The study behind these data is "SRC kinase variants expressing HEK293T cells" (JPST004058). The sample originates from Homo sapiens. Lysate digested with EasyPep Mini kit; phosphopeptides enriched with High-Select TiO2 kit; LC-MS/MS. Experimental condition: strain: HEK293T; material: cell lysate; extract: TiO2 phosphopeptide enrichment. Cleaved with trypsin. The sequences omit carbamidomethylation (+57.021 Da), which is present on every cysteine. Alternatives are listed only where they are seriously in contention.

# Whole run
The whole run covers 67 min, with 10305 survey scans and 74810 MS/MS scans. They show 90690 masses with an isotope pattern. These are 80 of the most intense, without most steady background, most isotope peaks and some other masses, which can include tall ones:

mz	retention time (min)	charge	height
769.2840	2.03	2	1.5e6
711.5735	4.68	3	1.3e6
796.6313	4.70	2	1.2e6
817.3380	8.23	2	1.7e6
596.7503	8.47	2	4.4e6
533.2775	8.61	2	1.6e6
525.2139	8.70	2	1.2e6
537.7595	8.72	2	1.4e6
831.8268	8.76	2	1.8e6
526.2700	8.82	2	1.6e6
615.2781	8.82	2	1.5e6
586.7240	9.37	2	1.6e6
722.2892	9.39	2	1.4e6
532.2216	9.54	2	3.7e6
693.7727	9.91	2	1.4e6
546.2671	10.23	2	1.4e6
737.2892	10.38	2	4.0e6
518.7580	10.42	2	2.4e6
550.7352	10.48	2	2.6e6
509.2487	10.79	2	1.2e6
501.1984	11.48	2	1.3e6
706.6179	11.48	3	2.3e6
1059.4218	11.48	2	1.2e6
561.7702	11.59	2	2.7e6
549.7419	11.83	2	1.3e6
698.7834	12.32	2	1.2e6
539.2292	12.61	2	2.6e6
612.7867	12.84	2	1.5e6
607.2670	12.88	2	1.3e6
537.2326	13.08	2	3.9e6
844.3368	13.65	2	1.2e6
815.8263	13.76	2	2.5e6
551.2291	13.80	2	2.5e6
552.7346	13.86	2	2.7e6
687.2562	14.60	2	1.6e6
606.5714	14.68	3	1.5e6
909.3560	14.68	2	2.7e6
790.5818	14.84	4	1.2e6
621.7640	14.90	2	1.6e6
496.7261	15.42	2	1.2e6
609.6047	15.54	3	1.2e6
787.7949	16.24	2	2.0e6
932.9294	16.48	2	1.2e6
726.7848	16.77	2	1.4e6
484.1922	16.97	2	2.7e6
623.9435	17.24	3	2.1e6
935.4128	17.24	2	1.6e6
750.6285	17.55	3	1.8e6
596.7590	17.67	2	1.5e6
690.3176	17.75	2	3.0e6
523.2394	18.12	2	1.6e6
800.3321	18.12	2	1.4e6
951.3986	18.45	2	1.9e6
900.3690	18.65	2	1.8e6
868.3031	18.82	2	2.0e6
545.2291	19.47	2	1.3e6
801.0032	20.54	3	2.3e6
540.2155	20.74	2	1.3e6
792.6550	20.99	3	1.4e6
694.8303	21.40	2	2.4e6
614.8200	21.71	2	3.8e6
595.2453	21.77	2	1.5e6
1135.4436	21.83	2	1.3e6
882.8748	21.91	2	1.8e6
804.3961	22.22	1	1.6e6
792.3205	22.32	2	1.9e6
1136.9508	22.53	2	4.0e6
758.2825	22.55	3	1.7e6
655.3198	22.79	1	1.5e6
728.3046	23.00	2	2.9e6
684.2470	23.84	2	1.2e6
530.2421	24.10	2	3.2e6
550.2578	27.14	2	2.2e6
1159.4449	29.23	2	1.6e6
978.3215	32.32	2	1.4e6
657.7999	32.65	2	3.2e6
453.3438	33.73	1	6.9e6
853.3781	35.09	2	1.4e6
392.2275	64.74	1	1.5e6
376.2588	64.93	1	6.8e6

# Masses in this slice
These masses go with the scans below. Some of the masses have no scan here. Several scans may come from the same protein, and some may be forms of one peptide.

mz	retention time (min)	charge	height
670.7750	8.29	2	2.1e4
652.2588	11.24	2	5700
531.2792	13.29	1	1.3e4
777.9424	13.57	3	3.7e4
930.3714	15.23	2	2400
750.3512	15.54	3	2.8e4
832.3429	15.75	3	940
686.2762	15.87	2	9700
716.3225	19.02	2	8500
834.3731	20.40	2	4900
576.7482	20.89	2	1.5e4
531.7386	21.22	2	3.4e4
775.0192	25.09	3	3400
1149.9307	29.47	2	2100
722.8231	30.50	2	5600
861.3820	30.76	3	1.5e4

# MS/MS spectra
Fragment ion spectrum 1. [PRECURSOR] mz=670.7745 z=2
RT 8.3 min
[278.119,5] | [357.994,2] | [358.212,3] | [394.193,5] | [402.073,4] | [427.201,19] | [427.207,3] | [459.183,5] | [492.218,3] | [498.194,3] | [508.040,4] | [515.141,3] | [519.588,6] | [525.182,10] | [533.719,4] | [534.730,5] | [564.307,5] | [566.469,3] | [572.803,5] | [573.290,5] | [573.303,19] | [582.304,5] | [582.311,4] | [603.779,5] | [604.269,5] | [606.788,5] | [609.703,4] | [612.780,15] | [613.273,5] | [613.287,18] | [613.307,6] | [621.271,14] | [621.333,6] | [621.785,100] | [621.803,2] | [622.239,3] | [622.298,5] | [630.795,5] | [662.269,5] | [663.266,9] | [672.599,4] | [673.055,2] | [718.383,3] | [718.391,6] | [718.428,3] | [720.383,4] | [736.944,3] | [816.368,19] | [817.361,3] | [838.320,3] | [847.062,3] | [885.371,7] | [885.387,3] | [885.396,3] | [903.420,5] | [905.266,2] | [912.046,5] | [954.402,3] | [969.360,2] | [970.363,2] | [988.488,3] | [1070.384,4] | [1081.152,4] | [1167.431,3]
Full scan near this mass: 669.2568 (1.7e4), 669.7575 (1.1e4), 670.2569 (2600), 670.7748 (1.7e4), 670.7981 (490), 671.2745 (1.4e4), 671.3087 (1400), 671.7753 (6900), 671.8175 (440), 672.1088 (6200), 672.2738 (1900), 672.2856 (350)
Assigned peaks: {"y(3)+": 358.212, "b(4)-H3PO4+": 427.207, "b(4)+": 525.182, "y(6)-H3PO4+": 621.333, "p-H3PO4++": 621.785, "b(5)+": 622.239, "p-NH3++": 662.269, "y(7)-H3PO4+": 718.391, "y(7)+": 816.368, "b(8)-H3PO4+": 885.371, "y(8)-H3PO4+": 885.387, "y(9)+": 1070.384, "y(10)-NH3+": 1167.431}
First choice: RNSS(+79.97)PPPS(+79.97)PNK
Probability correct: 0.90
Lower-ranked matches: RNS(+79.97)SPPPS(+79.97)PNK (confidence 0.05)
Same sequence; the site is what is uncertain.

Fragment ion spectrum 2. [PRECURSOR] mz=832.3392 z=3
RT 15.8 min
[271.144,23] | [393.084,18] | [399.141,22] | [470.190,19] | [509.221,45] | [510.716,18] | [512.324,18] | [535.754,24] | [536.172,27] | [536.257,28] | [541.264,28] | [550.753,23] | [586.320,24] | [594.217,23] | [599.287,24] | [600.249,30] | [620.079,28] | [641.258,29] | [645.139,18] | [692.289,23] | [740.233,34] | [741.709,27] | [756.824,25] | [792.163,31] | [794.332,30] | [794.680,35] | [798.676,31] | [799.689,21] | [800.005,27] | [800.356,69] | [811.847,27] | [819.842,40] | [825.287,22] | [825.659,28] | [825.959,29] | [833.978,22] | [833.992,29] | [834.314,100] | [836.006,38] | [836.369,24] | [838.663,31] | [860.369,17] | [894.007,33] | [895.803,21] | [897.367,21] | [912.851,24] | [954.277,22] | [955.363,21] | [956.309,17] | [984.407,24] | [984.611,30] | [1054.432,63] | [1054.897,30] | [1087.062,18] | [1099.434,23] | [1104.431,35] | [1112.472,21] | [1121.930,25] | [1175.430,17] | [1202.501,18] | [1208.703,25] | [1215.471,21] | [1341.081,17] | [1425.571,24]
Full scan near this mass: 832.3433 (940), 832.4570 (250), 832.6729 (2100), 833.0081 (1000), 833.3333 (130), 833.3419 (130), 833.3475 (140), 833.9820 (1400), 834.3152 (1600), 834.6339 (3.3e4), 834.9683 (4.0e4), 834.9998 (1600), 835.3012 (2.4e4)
Assigned peaks: {"b(11)-H3PO4++": 550.753, "y(5)+": 586.320, "b(13)++": 692.289, "b(14)++": 756.824, "p-H3PO4+++": 799.689, "b(17)++": 955.363, "y(19)++": 1104.431, "y(9)+": 1112.472}
First choice: STVTGERQS(+79.97)GDGQES(+79.97)TEPVENK
Probability correct: 0.20
Lower-ranked matches: STVT(+79.97)GERQSGDGQES(+79.97)TEPVENK (confidence 0.10); S(+79.97)TVTGERQSGDGQES(+79.97)TEPVENK (confidence 0.10); STVTGERQS(+79.97)GDGQEST(+79.97)EPVENK (confidence 0.05); another sequence or form (confidence 0.55)
Same sequence; the site is what is uncertain.

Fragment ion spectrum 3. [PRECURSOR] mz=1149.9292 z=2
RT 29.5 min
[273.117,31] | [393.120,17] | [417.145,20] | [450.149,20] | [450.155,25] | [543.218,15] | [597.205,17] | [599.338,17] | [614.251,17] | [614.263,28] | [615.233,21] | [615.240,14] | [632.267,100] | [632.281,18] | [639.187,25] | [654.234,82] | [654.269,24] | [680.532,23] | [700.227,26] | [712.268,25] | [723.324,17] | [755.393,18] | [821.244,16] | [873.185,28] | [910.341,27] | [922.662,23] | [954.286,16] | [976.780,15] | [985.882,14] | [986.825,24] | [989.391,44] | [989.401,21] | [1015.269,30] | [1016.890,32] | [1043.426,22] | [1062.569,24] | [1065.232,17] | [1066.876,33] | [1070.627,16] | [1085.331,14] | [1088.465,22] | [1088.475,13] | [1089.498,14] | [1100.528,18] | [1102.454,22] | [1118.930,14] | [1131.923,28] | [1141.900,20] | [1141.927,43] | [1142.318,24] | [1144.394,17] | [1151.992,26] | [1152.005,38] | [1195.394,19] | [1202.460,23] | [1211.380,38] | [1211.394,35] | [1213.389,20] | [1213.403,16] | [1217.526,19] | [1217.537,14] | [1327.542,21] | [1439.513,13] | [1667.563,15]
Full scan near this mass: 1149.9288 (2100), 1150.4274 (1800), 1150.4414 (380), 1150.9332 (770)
Assigned peaks: {"b(3)+": 273.117, "y(4)+": 393.120, "y(5)+": 450.149, "y(6)+": 597.205, "b(7)-H2O+": 614.251, "b(7)-NH3+": 615.240, "b(7)+": 632.267, "y(7)+": 654.234, "y(9)+": 954.286, "b(10)+": 989.401, "b(11)+": 1088.465, "y(11)+": 1211.394, "b(13)-H2O+": 1327.542, "y(13)+": 1439.513, "y(15)+": 1667.563}
First choice: QGSGSSQPMEVQEGY(+79.97)GFGSGDD
Probability correct: 0.90

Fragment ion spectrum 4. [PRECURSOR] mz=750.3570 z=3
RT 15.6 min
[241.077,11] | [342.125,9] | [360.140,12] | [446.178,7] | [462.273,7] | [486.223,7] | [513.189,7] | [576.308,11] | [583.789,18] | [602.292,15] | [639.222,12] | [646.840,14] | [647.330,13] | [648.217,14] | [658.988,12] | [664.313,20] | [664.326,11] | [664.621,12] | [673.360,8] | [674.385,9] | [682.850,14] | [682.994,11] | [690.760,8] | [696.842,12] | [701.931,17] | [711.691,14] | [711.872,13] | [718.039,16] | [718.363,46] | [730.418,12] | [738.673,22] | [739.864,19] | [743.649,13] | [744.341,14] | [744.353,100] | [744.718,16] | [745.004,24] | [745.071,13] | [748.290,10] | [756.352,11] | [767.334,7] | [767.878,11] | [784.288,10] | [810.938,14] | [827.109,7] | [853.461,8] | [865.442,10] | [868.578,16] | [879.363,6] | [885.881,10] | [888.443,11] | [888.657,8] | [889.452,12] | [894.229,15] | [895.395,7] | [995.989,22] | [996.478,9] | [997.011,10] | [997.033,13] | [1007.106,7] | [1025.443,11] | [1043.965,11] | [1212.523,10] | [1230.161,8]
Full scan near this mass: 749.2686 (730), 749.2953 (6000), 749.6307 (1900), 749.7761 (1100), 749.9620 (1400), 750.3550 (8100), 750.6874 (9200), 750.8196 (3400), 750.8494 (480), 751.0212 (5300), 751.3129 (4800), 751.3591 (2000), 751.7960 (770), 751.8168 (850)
Assigned peaks: {"b(2)-H2O+": 241.077, "b(3)-H2O+": 342.125, "b(3)+": 360.140, "b(5)-H2O+": 513.189, "y(5)+": 576.308, "y(11)++": 646.840, "y(18)+++": 664.326, "y(6)+": 673.360, "b(13)-NH3++": 696.842, "b(14)-H3PO4++": 739.864, "p-H2O+++": 744.353, "y(13)++": 767.878, "y(15)-H3PO4++": 810.938, "b(16)-H2O++": 885.881, "y(16)++": 888.443, "y(18)++": 995.989}
First choice: EETNGPSNQKPVKS(+79.97)PDNSIK
Probability correct: 0.90

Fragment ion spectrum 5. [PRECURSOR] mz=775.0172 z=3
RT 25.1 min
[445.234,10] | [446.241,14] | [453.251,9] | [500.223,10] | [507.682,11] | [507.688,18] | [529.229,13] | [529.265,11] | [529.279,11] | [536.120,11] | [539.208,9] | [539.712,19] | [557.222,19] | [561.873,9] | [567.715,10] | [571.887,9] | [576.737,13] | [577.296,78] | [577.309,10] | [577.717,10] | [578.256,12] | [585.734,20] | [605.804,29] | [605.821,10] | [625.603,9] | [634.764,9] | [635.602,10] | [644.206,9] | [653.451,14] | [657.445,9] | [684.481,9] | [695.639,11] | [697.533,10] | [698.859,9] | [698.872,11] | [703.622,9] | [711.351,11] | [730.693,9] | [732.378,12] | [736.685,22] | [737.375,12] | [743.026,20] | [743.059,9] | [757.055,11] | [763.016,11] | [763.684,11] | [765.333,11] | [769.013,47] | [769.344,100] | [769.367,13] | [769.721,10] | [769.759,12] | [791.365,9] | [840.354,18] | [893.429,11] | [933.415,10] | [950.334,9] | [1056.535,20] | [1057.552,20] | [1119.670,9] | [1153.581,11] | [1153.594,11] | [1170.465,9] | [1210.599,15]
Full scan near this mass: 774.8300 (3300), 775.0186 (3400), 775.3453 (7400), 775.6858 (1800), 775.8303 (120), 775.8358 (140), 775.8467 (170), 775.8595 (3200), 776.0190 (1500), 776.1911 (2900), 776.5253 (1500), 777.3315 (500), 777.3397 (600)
Assigned peaks: {"y(4)+": 445.234, "b(8)++": 507.688, "b(9)++": 557.222, "b(10)-H2O++": 576.737, "y(11)++": 577.296, "b(10)++": 585.734, "y(12)++": 605.804, "b(5)-NH3+": 644.206, "y(14)++": 698.859, "p-H2O+++": 769.013, "p-NH3+++": 769.344, "b(15)-H3PO4++": 791.365, "b(15)++": 840.354, "y(10)+": 1056.535, "y(11)+": 1153.581, "b(10)+": 1170.465, "y(12)+": 1210.599}
First choice: QLS(+79.97)HDHESVGPPSLDAQPNSK
Probability correct: 0.80
Lower-ranked matches: QLSHDHES(+79.97)VGPPSLDAQPNSK (confidence 0.05)
Same sequence; the site is what is uncertain.

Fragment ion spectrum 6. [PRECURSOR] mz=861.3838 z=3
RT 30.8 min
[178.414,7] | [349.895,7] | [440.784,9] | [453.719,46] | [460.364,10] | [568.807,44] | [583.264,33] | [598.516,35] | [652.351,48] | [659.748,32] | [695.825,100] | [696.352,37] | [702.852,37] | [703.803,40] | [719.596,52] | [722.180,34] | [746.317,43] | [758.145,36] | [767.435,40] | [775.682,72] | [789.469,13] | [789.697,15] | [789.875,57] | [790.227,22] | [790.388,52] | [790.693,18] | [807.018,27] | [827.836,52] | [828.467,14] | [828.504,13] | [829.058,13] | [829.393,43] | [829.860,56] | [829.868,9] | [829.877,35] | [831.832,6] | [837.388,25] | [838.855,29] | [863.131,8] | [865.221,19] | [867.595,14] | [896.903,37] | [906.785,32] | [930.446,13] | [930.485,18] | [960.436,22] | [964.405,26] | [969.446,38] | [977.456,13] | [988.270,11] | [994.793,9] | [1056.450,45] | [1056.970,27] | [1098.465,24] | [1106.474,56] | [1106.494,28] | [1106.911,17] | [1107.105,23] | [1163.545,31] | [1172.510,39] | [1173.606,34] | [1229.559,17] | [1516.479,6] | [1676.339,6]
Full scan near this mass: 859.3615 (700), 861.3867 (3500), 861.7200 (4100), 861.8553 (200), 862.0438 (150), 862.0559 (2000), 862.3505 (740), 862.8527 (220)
Assigned peaks: {"y(8)++": 453.719, "b(15)-H3PO4++": 789.875, "b(15)-H2O++": 829.860, "b(15)++": 838.855, "y(9)-NH3+": 960.436, "y(9)+": 977.456, "y(20)++": 1106.474, "y(11)+": 1163.545}
First choice: LEQTSVRDPS(+79.97)PEADAPVLGS(+79.97)PEK
Probability correct: 0.55
Lower-ranked matches: another sequence or form (confidence 0.45)

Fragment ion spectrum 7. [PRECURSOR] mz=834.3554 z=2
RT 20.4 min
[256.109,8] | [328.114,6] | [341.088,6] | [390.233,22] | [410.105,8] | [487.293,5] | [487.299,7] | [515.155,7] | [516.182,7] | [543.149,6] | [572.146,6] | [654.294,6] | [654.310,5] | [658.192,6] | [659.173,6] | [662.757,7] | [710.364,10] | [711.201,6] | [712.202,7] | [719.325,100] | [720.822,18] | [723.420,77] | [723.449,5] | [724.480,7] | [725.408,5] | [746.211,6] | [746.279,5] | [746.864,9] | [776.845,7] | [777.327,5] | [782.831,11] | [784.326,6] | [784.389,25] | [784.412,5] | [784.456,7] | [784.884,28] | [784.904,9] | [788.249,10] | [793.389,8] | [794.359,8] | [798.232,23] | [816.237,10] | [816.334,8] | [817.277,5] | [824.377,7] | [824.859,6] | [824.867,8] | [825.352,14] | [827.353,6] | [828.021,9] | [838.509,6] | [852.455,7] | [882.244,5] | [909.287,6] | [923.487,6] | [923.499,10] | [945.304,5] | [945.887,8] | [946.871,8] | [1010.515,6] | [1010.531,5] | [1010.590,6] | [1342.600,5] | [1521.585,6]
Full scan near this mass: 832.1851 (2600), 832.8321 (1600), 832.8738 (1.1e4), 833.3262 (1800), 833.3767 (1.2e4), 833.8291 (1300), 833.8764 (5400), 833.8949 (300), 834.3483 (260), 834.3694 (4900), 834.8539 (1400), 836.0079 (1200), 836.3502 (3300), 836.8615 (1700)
Assigned peaks: {"b(3)+": 328.114, "internal-PY(+79.97)": 341.088, "y(4)+": 390.233, "internal-PY(+79.97)SS": 515.155, "internal-DPY(+79.97)S": 543.149, "y(13)++": 719.325, "y(7)+": 723.420, "y(14)++": 776.845, "a(7)+": 788.249, "b(7)-H2O+": 798.232, "b(7)+": 816.237, "p-H2O++": 825.352, "y(8)+": 852.455, "y(9)+": 923.499, "b(8)+": 945.304, "y(10)+": 1010.531, "b(14)+": 1521.585}
First choice: DDPY(+79.97)SSAEPHVSGVK
Probability correct: 0.95

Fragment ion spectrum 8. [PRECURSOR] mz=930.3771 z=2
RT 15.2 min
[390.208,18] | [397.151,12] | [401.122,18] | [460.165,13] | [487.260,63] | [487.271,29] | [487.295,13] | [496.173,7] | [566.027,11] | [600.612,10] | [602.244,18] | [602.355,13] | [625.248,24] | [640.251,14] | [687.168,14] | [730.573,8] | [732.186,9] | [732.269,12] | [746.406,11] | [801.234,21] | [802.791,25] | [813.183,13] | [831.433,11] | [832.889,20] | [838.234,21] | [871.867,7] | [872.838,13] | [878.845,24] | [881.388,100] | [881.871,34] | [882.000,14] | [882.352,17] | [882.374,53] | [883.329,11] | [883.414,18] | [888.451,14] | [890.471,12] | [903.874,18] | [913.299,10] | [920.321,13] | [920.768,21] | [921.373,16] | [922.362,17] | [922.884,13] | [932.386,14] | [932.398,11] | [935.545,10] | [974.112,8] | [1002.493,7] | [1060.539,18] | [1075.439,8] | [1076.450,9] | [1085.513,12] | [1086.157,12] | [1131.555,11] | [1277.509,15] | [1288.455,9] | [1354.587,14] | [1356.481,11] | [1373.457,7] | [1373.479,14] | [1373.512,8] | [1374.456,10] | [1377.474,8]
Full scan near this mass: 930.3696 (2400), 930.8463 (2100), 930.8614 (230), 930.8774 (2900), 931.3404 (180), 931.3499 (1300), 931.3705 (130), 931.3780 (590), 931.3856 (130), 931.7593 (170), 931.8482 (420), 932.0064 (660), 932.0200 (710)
Assigned peaks: {"y(3)+": 390.208, "b(5)-H2O+": 401.122, "y(4)+": 487.260, "b(9)+": 801.234, "y(8)+": 831.433, "p-H3PO4++": 881.388, "y(9)+": 888.451, "p-H2O++": 921.373, "y(11)+": 1002.493, "y(15)+": 1354.587, "b(17)+": 1373.479}
First choice: GGGSCSGS(+79.97)AGGGGSGSLPSQR
Probability correct: 0.75
Lower-ranked matches: GGGSCS(+79.97)GSAGGGGSGSLPSQR (confidence 0.10); another sequence or form (confidence 0.15)
Same sequence; the site is what is uncertain.

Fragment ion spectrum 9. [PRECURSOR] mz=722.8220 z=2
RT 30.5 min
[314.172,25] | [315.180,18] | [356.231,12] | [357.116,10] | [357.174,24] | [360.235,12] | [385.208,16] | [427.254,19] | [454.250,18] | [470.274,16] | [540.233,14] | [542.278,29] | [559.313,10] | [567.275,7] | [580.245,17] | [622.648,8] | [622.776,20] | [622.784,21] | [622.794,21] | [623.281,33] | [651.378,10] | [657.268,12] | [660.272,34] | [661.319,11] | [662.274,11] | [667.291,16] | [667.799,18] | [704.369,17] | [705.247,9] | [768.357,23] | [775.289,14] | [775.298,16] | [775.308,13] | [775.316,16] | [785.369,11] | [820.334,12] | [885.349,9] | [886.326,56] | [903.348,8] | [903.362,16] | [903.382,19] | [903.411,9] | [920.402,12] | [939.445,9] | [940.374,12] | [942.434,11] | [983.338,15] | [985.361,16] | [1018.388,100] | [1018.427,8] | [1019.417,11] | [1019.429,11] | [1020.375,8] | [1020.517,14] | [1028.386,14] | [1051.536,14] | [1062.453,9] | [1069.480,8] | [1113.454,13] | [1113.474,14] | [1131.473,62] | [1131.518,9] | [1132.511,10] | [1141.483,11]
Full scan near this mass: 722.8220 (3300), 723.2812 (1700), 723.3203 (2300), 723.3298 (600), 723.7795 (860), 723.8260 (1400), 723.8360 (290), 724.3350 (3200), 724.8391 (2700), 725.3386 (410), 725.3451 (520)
Assigned peaks: {"b(3)+": 314.172, "internal-IDQ": 357.174, "b(4)+": 427.254, "b(5)+": 542.278, "y(9)++": 622.784, "y(4)+": 660.272, "y(5)+": 775.298, "b(7)+": 785.369, "y(6)-H2O+": 885.349, "y(6)-NH3+": 886.326, "y(6)+": 903.362, "y(7)+": 1018.388, "y(8)-H2O+": 1113.454, "y(8)+": 1131.473, "b(9)+": 1141.483}
First choice: AEIIDQDLY(+79.97)ER
Probability correct: 0.99

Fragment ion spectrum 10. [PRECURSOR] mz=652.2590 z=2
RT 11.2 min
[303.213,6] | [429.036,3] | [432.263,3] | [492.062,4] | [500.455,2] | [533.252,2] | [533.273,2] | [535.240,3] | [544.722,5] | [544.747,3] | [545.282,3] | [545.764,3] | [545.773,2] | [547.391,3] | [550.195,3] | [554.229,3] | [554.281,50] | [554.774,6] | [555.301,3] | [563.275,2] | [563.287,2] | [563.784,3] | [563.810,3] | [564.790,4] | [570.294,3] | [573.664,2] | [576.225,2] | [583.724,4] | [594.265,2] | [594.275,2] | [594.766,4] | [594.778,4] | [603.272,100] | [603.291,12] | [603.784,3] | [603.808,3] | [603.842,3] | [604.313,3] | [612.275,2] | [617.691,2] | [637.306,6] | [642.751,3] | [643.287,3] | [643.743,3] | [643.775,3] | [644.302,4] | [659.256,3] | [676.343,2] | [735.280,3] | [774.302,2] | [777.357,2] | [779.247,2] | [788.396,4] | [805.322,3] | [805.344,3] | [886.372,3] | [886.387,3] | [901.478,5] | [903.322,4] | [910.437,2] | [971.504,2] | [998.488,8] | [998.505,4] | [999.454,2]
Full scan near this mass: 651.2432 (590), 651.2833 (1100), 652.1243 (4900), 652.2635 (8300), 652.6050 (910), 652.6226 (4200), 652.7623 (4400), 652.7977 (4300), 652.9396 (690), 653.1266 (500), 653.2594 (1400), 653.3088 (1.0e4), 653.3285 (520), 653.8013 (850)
Assigned peaks: {"y(2)+": 303.213, "y(3)+": 432.263, "b(5)+": 576.225, "y(9)++": 583.724, "p-H3PO4++": 603.272, "p-NH3++": 643.743, "b(6)-H3PO4+": 659.256, "y(7)-H3PO4+": 788.396, "y(7)+": 886.372, "y(8)-H3PO4+": 901.478, "b(8)-H3PO4+": 903.322, "y(8)+": 999.454}
First choice: HS(+79.97)LAST(+79.97)DEKR
Probability correct: 0.70
Lower-ranked matches: HS(+79.97)LAS(+79.97)TDEKR (confidence 0.30)
Same sequence; the site is what is uncertain.

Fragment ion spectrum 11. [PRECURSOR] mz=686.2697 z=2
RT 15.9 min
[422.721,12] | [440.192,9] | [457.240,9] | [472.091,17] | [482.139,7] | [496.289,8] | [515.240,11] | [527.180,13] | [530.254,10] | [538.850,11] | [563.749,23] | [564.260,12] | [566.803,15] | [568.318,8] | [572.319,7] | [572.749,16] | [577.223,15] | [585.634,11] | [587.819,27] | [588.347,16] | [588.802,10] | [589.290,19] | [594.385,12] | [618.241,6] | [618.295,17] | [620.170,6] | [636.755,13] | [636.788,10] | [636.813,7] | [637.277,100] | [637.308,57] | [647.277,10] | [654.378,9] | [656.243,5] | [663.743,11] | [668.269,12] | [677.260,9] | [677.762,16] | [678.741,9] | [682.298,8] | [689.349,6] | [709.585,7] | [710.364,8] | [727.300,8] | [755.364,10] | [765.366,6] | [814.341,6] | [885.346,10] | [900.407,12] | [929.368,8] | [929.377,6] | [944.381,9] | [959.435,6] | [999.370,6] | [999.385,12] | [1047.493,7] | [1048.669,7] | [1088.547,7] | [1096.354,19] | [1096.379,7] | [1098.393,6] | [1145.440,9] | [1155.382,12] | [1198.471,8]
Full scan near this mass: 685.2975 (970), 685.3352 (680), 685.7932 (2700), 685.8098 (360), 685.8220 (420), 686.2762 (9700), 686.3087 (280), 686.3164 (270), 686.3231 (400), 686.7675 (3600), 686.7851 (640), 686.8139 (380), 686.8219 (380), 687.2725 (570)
Assigned peaks: {"y(11)-H3PO4++": 563.749, "p-H3PO4++": 637.277, "p-H2O++": 677.260, "p-NH3++": 677.762, "y(7)+": 727.300, "y(8)+": 814.341, "y(9)+": 929.368, "y(10)+": 1096.354}
First choice: FKS(+79.97)DSGS(+79.97)LGDAK
Probability correct: 0.65
Lower-ranked matches: FKS(+79.97)DS(+79.97)GSLGDAK (confidence 0.15); another sequence or form (confidence 0.20)
Same sequence; the site is what is uncertain.

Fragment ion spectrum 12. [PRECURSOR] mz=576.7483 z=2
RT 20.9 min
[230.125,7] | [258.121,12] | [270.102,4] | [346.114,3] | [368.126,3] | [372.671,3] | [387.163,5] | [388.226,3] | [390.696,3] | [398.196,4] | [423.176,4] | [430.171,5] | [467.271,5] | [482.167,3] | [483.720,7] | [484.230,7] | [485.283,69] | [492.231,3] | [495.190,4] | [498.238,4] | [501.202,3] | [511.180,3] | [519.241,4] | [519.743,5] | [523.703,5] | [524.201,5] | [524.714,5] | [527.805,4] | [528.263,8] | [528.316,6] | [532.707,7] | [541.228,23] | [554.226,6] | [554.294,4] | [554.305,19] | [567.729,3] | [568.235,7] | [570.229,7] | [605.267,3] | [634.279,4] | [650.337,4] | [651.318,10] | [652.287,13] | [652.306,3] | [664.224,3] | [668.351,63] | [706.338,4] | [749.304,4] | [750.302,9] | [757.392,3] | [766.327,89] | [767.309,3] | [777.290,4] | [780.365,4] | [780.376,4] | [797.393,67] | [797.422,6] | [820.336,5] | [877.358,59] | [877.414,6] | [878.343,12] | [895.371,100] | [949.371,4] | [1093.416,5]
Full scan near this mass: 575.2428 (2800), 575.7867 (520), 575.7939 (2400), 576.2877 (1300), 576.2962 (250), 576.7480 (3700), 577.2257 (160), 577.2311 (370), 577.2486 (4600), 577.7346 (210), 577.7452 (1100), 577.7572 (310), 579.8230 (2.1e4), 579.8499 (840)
Assigned peaks: {"a(2)+": 230.125, "b(2)+": 258.121, "b(3)+": 387.163, "y(3)+": 388.226, "internal-WEN": 430.171, "y(4)-H2O+": 467.271, "y(4)+": 485.283, "y(8)-H3PO4++": 492.231, "b(4)+": 501.202, "y(8)-NH3++": 532.707, "y(8)++": 541.228, "y(5)-H3PO4+": 554.305, "p-H2O++": 567.729, "p-NH3++": 568.235, "b(5)-H3PO4+": 570.229, "y(5)-H2O+": 634.279, "y(5)+": 652.287, "y(6)-H3PO4+": 668.351, "y(6)-NH3+": 749.304, "y(6)+": 766.327, "y(7)-H3PO4+": 797.393, "y(7)-H2O+": 877.358, "y(7)-NH3+": 878.343, "y(7)+": 895.371}
First choice: AWENS(+79.97)PNVR
Probability correct: 0.99

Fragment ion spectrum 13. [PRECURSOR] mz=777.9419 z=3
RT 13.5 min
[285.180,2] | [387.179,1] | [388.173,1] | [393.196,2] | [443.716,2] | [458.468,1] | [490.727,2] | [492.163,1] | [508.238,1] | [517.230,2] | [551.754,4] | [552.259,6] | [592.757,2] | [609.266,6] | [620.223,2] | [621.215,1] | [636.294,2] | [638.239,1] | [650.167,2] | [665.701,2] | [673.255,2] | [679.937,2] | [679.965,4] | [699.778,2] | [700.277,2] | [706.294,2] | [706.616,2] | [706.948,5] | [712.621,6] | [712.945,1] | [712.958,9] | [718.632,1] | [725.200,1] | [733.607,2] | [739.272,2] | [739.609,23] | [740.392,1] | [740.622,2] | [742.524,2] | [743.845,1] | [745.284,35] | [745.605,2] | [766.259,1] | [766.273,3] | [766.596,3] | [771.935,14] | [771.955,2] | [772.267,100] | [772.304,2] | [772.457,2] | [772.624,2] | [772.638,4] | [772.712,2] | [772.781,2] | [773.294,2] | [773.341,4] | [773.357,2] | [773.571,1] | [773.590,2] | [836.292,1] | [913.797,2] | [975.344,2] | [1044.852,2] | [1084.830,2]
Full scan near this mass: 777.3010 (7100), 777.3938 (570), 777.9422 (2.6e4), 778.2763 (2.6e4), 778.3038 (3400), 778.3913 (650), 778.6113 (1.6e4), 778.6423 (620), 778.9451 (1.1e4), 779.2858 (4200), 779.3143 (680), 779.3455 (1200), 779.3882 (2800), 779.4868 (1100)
Assigned peaks: {"y(7)++": 387.179, "y(8)++": 443.716, "b(4)-NH3+": 492.163, "y(9)++": 508.238, "y(10)++": 551.754, "y(11)++": 609.266, "b(5)-H2O+": 620.223, "b(10)-H2O++": 650.167, "y(12)++": 699.778, "y(12)++ M+1": 700.277, "p-H3PO4+++": 745.284, "p-H2O+++": 771.935, "p-NH3+++": 772.267, "y(7)+": 773.341, "b(7)-H3PO4+": 836.292, "y(17)-H3PO4++": 975.344, "b(18)-NH3++": 1084.830}
First choice: QRGS(+79.97)ET(+79.97)DT(+79.97)DSEIHESASDK
Probability correct: 0.80
Lower-ranked matches: another sequence or form (confidence 0.20)

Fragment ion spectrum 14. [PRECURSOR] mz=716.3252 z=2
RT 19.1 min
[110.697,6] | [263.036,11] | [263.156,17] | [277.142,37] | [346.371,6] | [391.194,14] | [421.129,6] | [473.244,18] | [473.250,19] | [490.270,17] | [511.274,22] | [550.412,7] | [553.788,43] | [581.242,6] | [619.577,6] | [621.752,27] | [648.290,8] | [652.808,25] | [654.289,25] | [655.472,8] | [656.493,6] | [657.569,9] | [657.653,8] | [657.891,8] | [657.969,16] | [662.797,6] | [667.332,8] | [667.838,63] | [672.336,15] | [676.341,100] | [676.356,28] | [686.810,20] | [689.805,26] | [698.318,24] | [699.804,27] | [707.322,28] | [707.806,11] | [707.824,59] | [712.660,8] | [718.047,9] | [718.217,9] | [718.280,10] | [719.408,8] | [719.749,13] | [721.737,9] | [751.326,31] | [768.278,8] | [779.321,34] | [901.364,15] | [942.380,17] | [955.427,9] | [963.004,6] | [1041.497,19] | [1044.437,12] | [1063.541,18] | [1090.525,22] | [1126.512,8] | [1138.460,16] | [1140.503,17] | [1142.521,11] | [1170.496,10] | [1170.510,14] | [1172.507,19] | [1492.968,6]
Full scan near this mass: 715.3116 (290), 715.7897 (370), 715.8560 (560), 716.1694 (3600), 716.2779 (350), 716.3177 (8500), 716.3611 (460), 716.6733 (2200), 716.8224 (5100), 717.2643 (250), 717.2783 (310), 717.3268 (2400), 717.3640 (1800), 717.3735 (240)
Assigned peaks: {"b(2)-NH3+": 277.142, "y(3)+": 391.194, "y(4)-NH3+": 473.244, "y(4)+": 490.270, "p-H3PO4++": 667.332, "p-H2O++": 707.322, "p-NH3++": 707.806, "a(5)+": 751.326, "b(5)+": 779.321, "b(6)+": 942.380, "y(8)+": 1138.460, "b(8)+": 1170.496}
First choice: HRIY(+79.97)EYVESR
Probability correct: 0.95

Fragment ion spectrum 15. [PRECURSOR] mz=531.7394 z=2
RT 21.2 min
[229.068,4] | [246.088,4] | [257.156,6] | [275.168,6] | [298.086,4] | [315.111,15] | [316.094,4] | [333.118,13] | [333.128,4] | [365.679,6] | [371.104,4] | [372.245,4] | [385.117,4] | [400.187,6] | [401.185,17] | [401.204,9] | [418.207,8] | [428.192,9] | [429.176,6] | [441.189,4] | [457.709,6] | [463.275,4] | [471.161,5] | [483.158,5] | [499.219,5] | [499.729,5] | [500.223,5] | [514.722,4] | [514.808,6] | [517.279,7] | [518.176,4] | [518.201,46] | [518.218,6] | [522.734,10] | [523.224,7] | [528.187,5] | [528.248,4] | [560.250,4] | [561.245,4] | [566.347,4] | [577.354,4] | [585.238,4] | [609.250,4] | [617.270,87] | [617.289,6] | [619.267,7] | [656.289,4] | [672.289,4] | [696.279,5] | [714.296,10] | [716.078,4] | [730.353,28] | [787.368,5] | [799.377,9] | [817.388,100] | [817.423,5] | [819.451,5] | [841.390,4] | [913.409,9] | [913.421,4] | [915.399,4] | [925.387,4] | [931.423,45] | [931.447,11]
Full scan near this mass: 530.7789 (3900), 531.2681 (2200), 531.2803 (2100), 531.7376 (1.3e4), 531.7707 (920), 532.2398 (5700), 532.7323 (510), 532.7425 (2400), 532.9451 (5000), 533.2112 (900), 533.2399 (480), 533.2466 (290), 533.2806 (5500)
Assigned peaks: {"b(2)-NH3+": 229.068, "b(2)+": 246.088, "y(2)+": 275.168, "b(3)-H2O+": 315.111, "b(3)-NH3+": 316.094, "b(3)+": 333.118, "y(5)++": 365.679, "y(6)-H2O++": 400.187, "b(4)-H2O+": 428.192, "b(4)-NH3+": 429.176, "y(7)-NH3++": 457.709, "internal-VY(+79.97)Q": 471.161, "y(3)+": 518.201, "p-H2O++": 522.734, "p-NH3++": 523.224, "b(5)-NH3+": 528.248, "y(4)+": 617.270, "y(5)+": 730.353, "y(6)-H2O+": 799.377, "y(6)+": 817.388, "y(7)-H2O+": 913.421, "y(7)+": 931.423}
First choice: MNSIVY(+79.97)QK
Probability correct: 0.99

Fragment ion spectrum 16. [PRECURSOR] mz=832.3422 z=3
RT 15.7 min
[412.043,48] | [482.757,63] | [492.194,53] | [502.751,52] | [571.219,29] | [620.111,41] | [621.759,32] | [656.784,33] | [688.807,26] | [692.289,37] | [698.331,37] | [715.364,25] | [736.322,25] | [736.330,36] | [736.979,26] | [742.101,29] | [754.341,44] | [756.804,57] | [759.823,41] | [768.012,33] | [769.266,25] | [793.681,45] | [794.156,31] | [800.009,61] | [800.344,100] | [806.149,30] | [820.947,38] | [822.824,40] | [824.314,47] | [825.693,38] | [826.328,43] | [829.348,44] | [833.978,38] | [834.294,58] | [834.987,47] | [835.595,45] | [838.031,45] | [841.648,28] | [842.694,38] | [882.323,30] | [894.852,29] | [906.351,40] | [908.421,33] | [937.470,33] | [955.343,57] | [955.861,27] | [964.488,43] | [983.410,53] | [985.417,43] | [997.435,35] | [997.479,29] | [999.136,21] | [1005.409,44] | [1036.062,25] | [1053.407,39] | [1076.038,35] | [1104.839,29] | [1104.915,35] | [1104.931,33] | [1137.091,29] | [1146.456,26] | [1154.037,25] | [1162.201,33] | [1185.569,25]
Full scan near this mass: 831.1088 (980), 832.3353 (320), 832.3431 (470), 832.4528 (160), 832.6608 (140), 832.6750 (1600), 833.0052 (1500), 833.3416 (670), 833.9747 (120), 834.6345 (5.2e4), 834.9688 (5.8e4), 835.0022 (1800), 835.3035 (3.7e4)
Assigned peaks: {"b(13)++": 692.289, "y(6)-NH3+": 698.331, "y(6)+": 715.364, "b(14)++": 756.804, "p-H2O+++": 826.328, "b(16)-NH3++": 882.323, "b(17)-H3PO4++": 906.351, "b(17)++": 955.343, "y(8)+": 983.410, "y(17)++": 985.417, "y(18)-NH3++": 1005.409, "b(19)++": 1053.407}
First choice: S(+79.97)TVTGERQSGDGQES(+79.97)TEPVENK
Probability correct: 0.35
Lower-ranked matches: S(+79.97)TVTGERQSGDGQEST(+79.97)EPVENK (confidence 0.15); STVT(+79.97)GERQSGDGQES(+79.97)TEPVENK (confidence 0.10); ST(+79.97)VTGERQSGDGQES(+79.97)TEPVENK (confidence 0.05); another sequence or form (confidence 0.35)
Same sequence; the site is what is uncertain.

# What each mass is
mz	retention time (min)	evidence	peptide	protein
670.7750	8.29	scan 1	RNSS(+79.97)PPPS(+79.97)PNK (site uncertain)	ATP2B1
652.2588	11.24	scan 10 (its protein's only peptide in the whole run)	HS(+79.97)LAST(+79.97)DEKR (site uncertain)	LRP1 (rests on one peptide)
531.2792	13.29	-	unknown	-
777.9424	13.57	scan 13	QRGS(+79.97)ET(+79.97)DT(+79.97)DSEIHESASDK (uncertain)	PRRC2C, if the peptide is right
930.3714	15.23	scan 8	GGGSCSGS(+79.97)AGGGGSGSLPSQR (site uncertain)	CASC3
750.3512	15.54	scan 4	EETNGPSNQKPVKS(+79.97)PDNSIK	RCOR1
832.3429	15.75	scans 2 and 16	S(+79.97)TVTGERQSGDGQES(+79.97)TEPVENK (only a guess)	CASC3, if the peptide is right
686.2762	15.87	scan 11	FKS(+79.97)DSGS(+79.97)LGDAK (site uncertain)	ARHGAP21
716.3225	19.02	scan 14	HRIY(+79.97)EYVESR	PRPF31
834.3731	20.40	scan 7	DDPY(+79.97)SSAEPHVSGVK	TRIM28
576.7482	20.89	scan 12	AWENS(+79.97)PNVR	PRRC2C
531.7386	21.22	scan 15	MNSIVY(+79.97)QK	PRRC2C
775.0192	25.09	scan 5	QLS(+79.97)HDHESVGPPSLDAQPNSK (site uncertain)	ARHGAP21
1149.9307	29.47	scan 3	QGSGSSQPMEVQEGY(+79.97)GFGSGDD	TRIM28
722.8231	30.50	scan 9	AEIIDQDLY(+79.97)ER	EPPK1
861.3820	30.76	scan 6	LEQTSVRDPS(+79.97)PEADAPVLGS(+79.97)PEK (uncertain)	CASC3, if the peptide is right

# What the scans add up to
- Scans 3 and 7: 2 peptides of Transcription intermediary factor 1-beta (TRIM28, Q13263). These scans cover residues 435-469 of its 835 residues.
- Scans 5 and 11: 2 peptides of Rho GTPase-activating protein 21 (ARHGAP21, Q5T5U3). These scans cover residues 855-875 and 1711-1722 of its 1958 residues.
- Scans 12 and 15: 2 peptides of Protein PRRC2C (PRRC2C, Q9Y520). These scans cover residues 2256-2264 and 2702-2709 of its 2896 residues. Scan 13 may belong here too.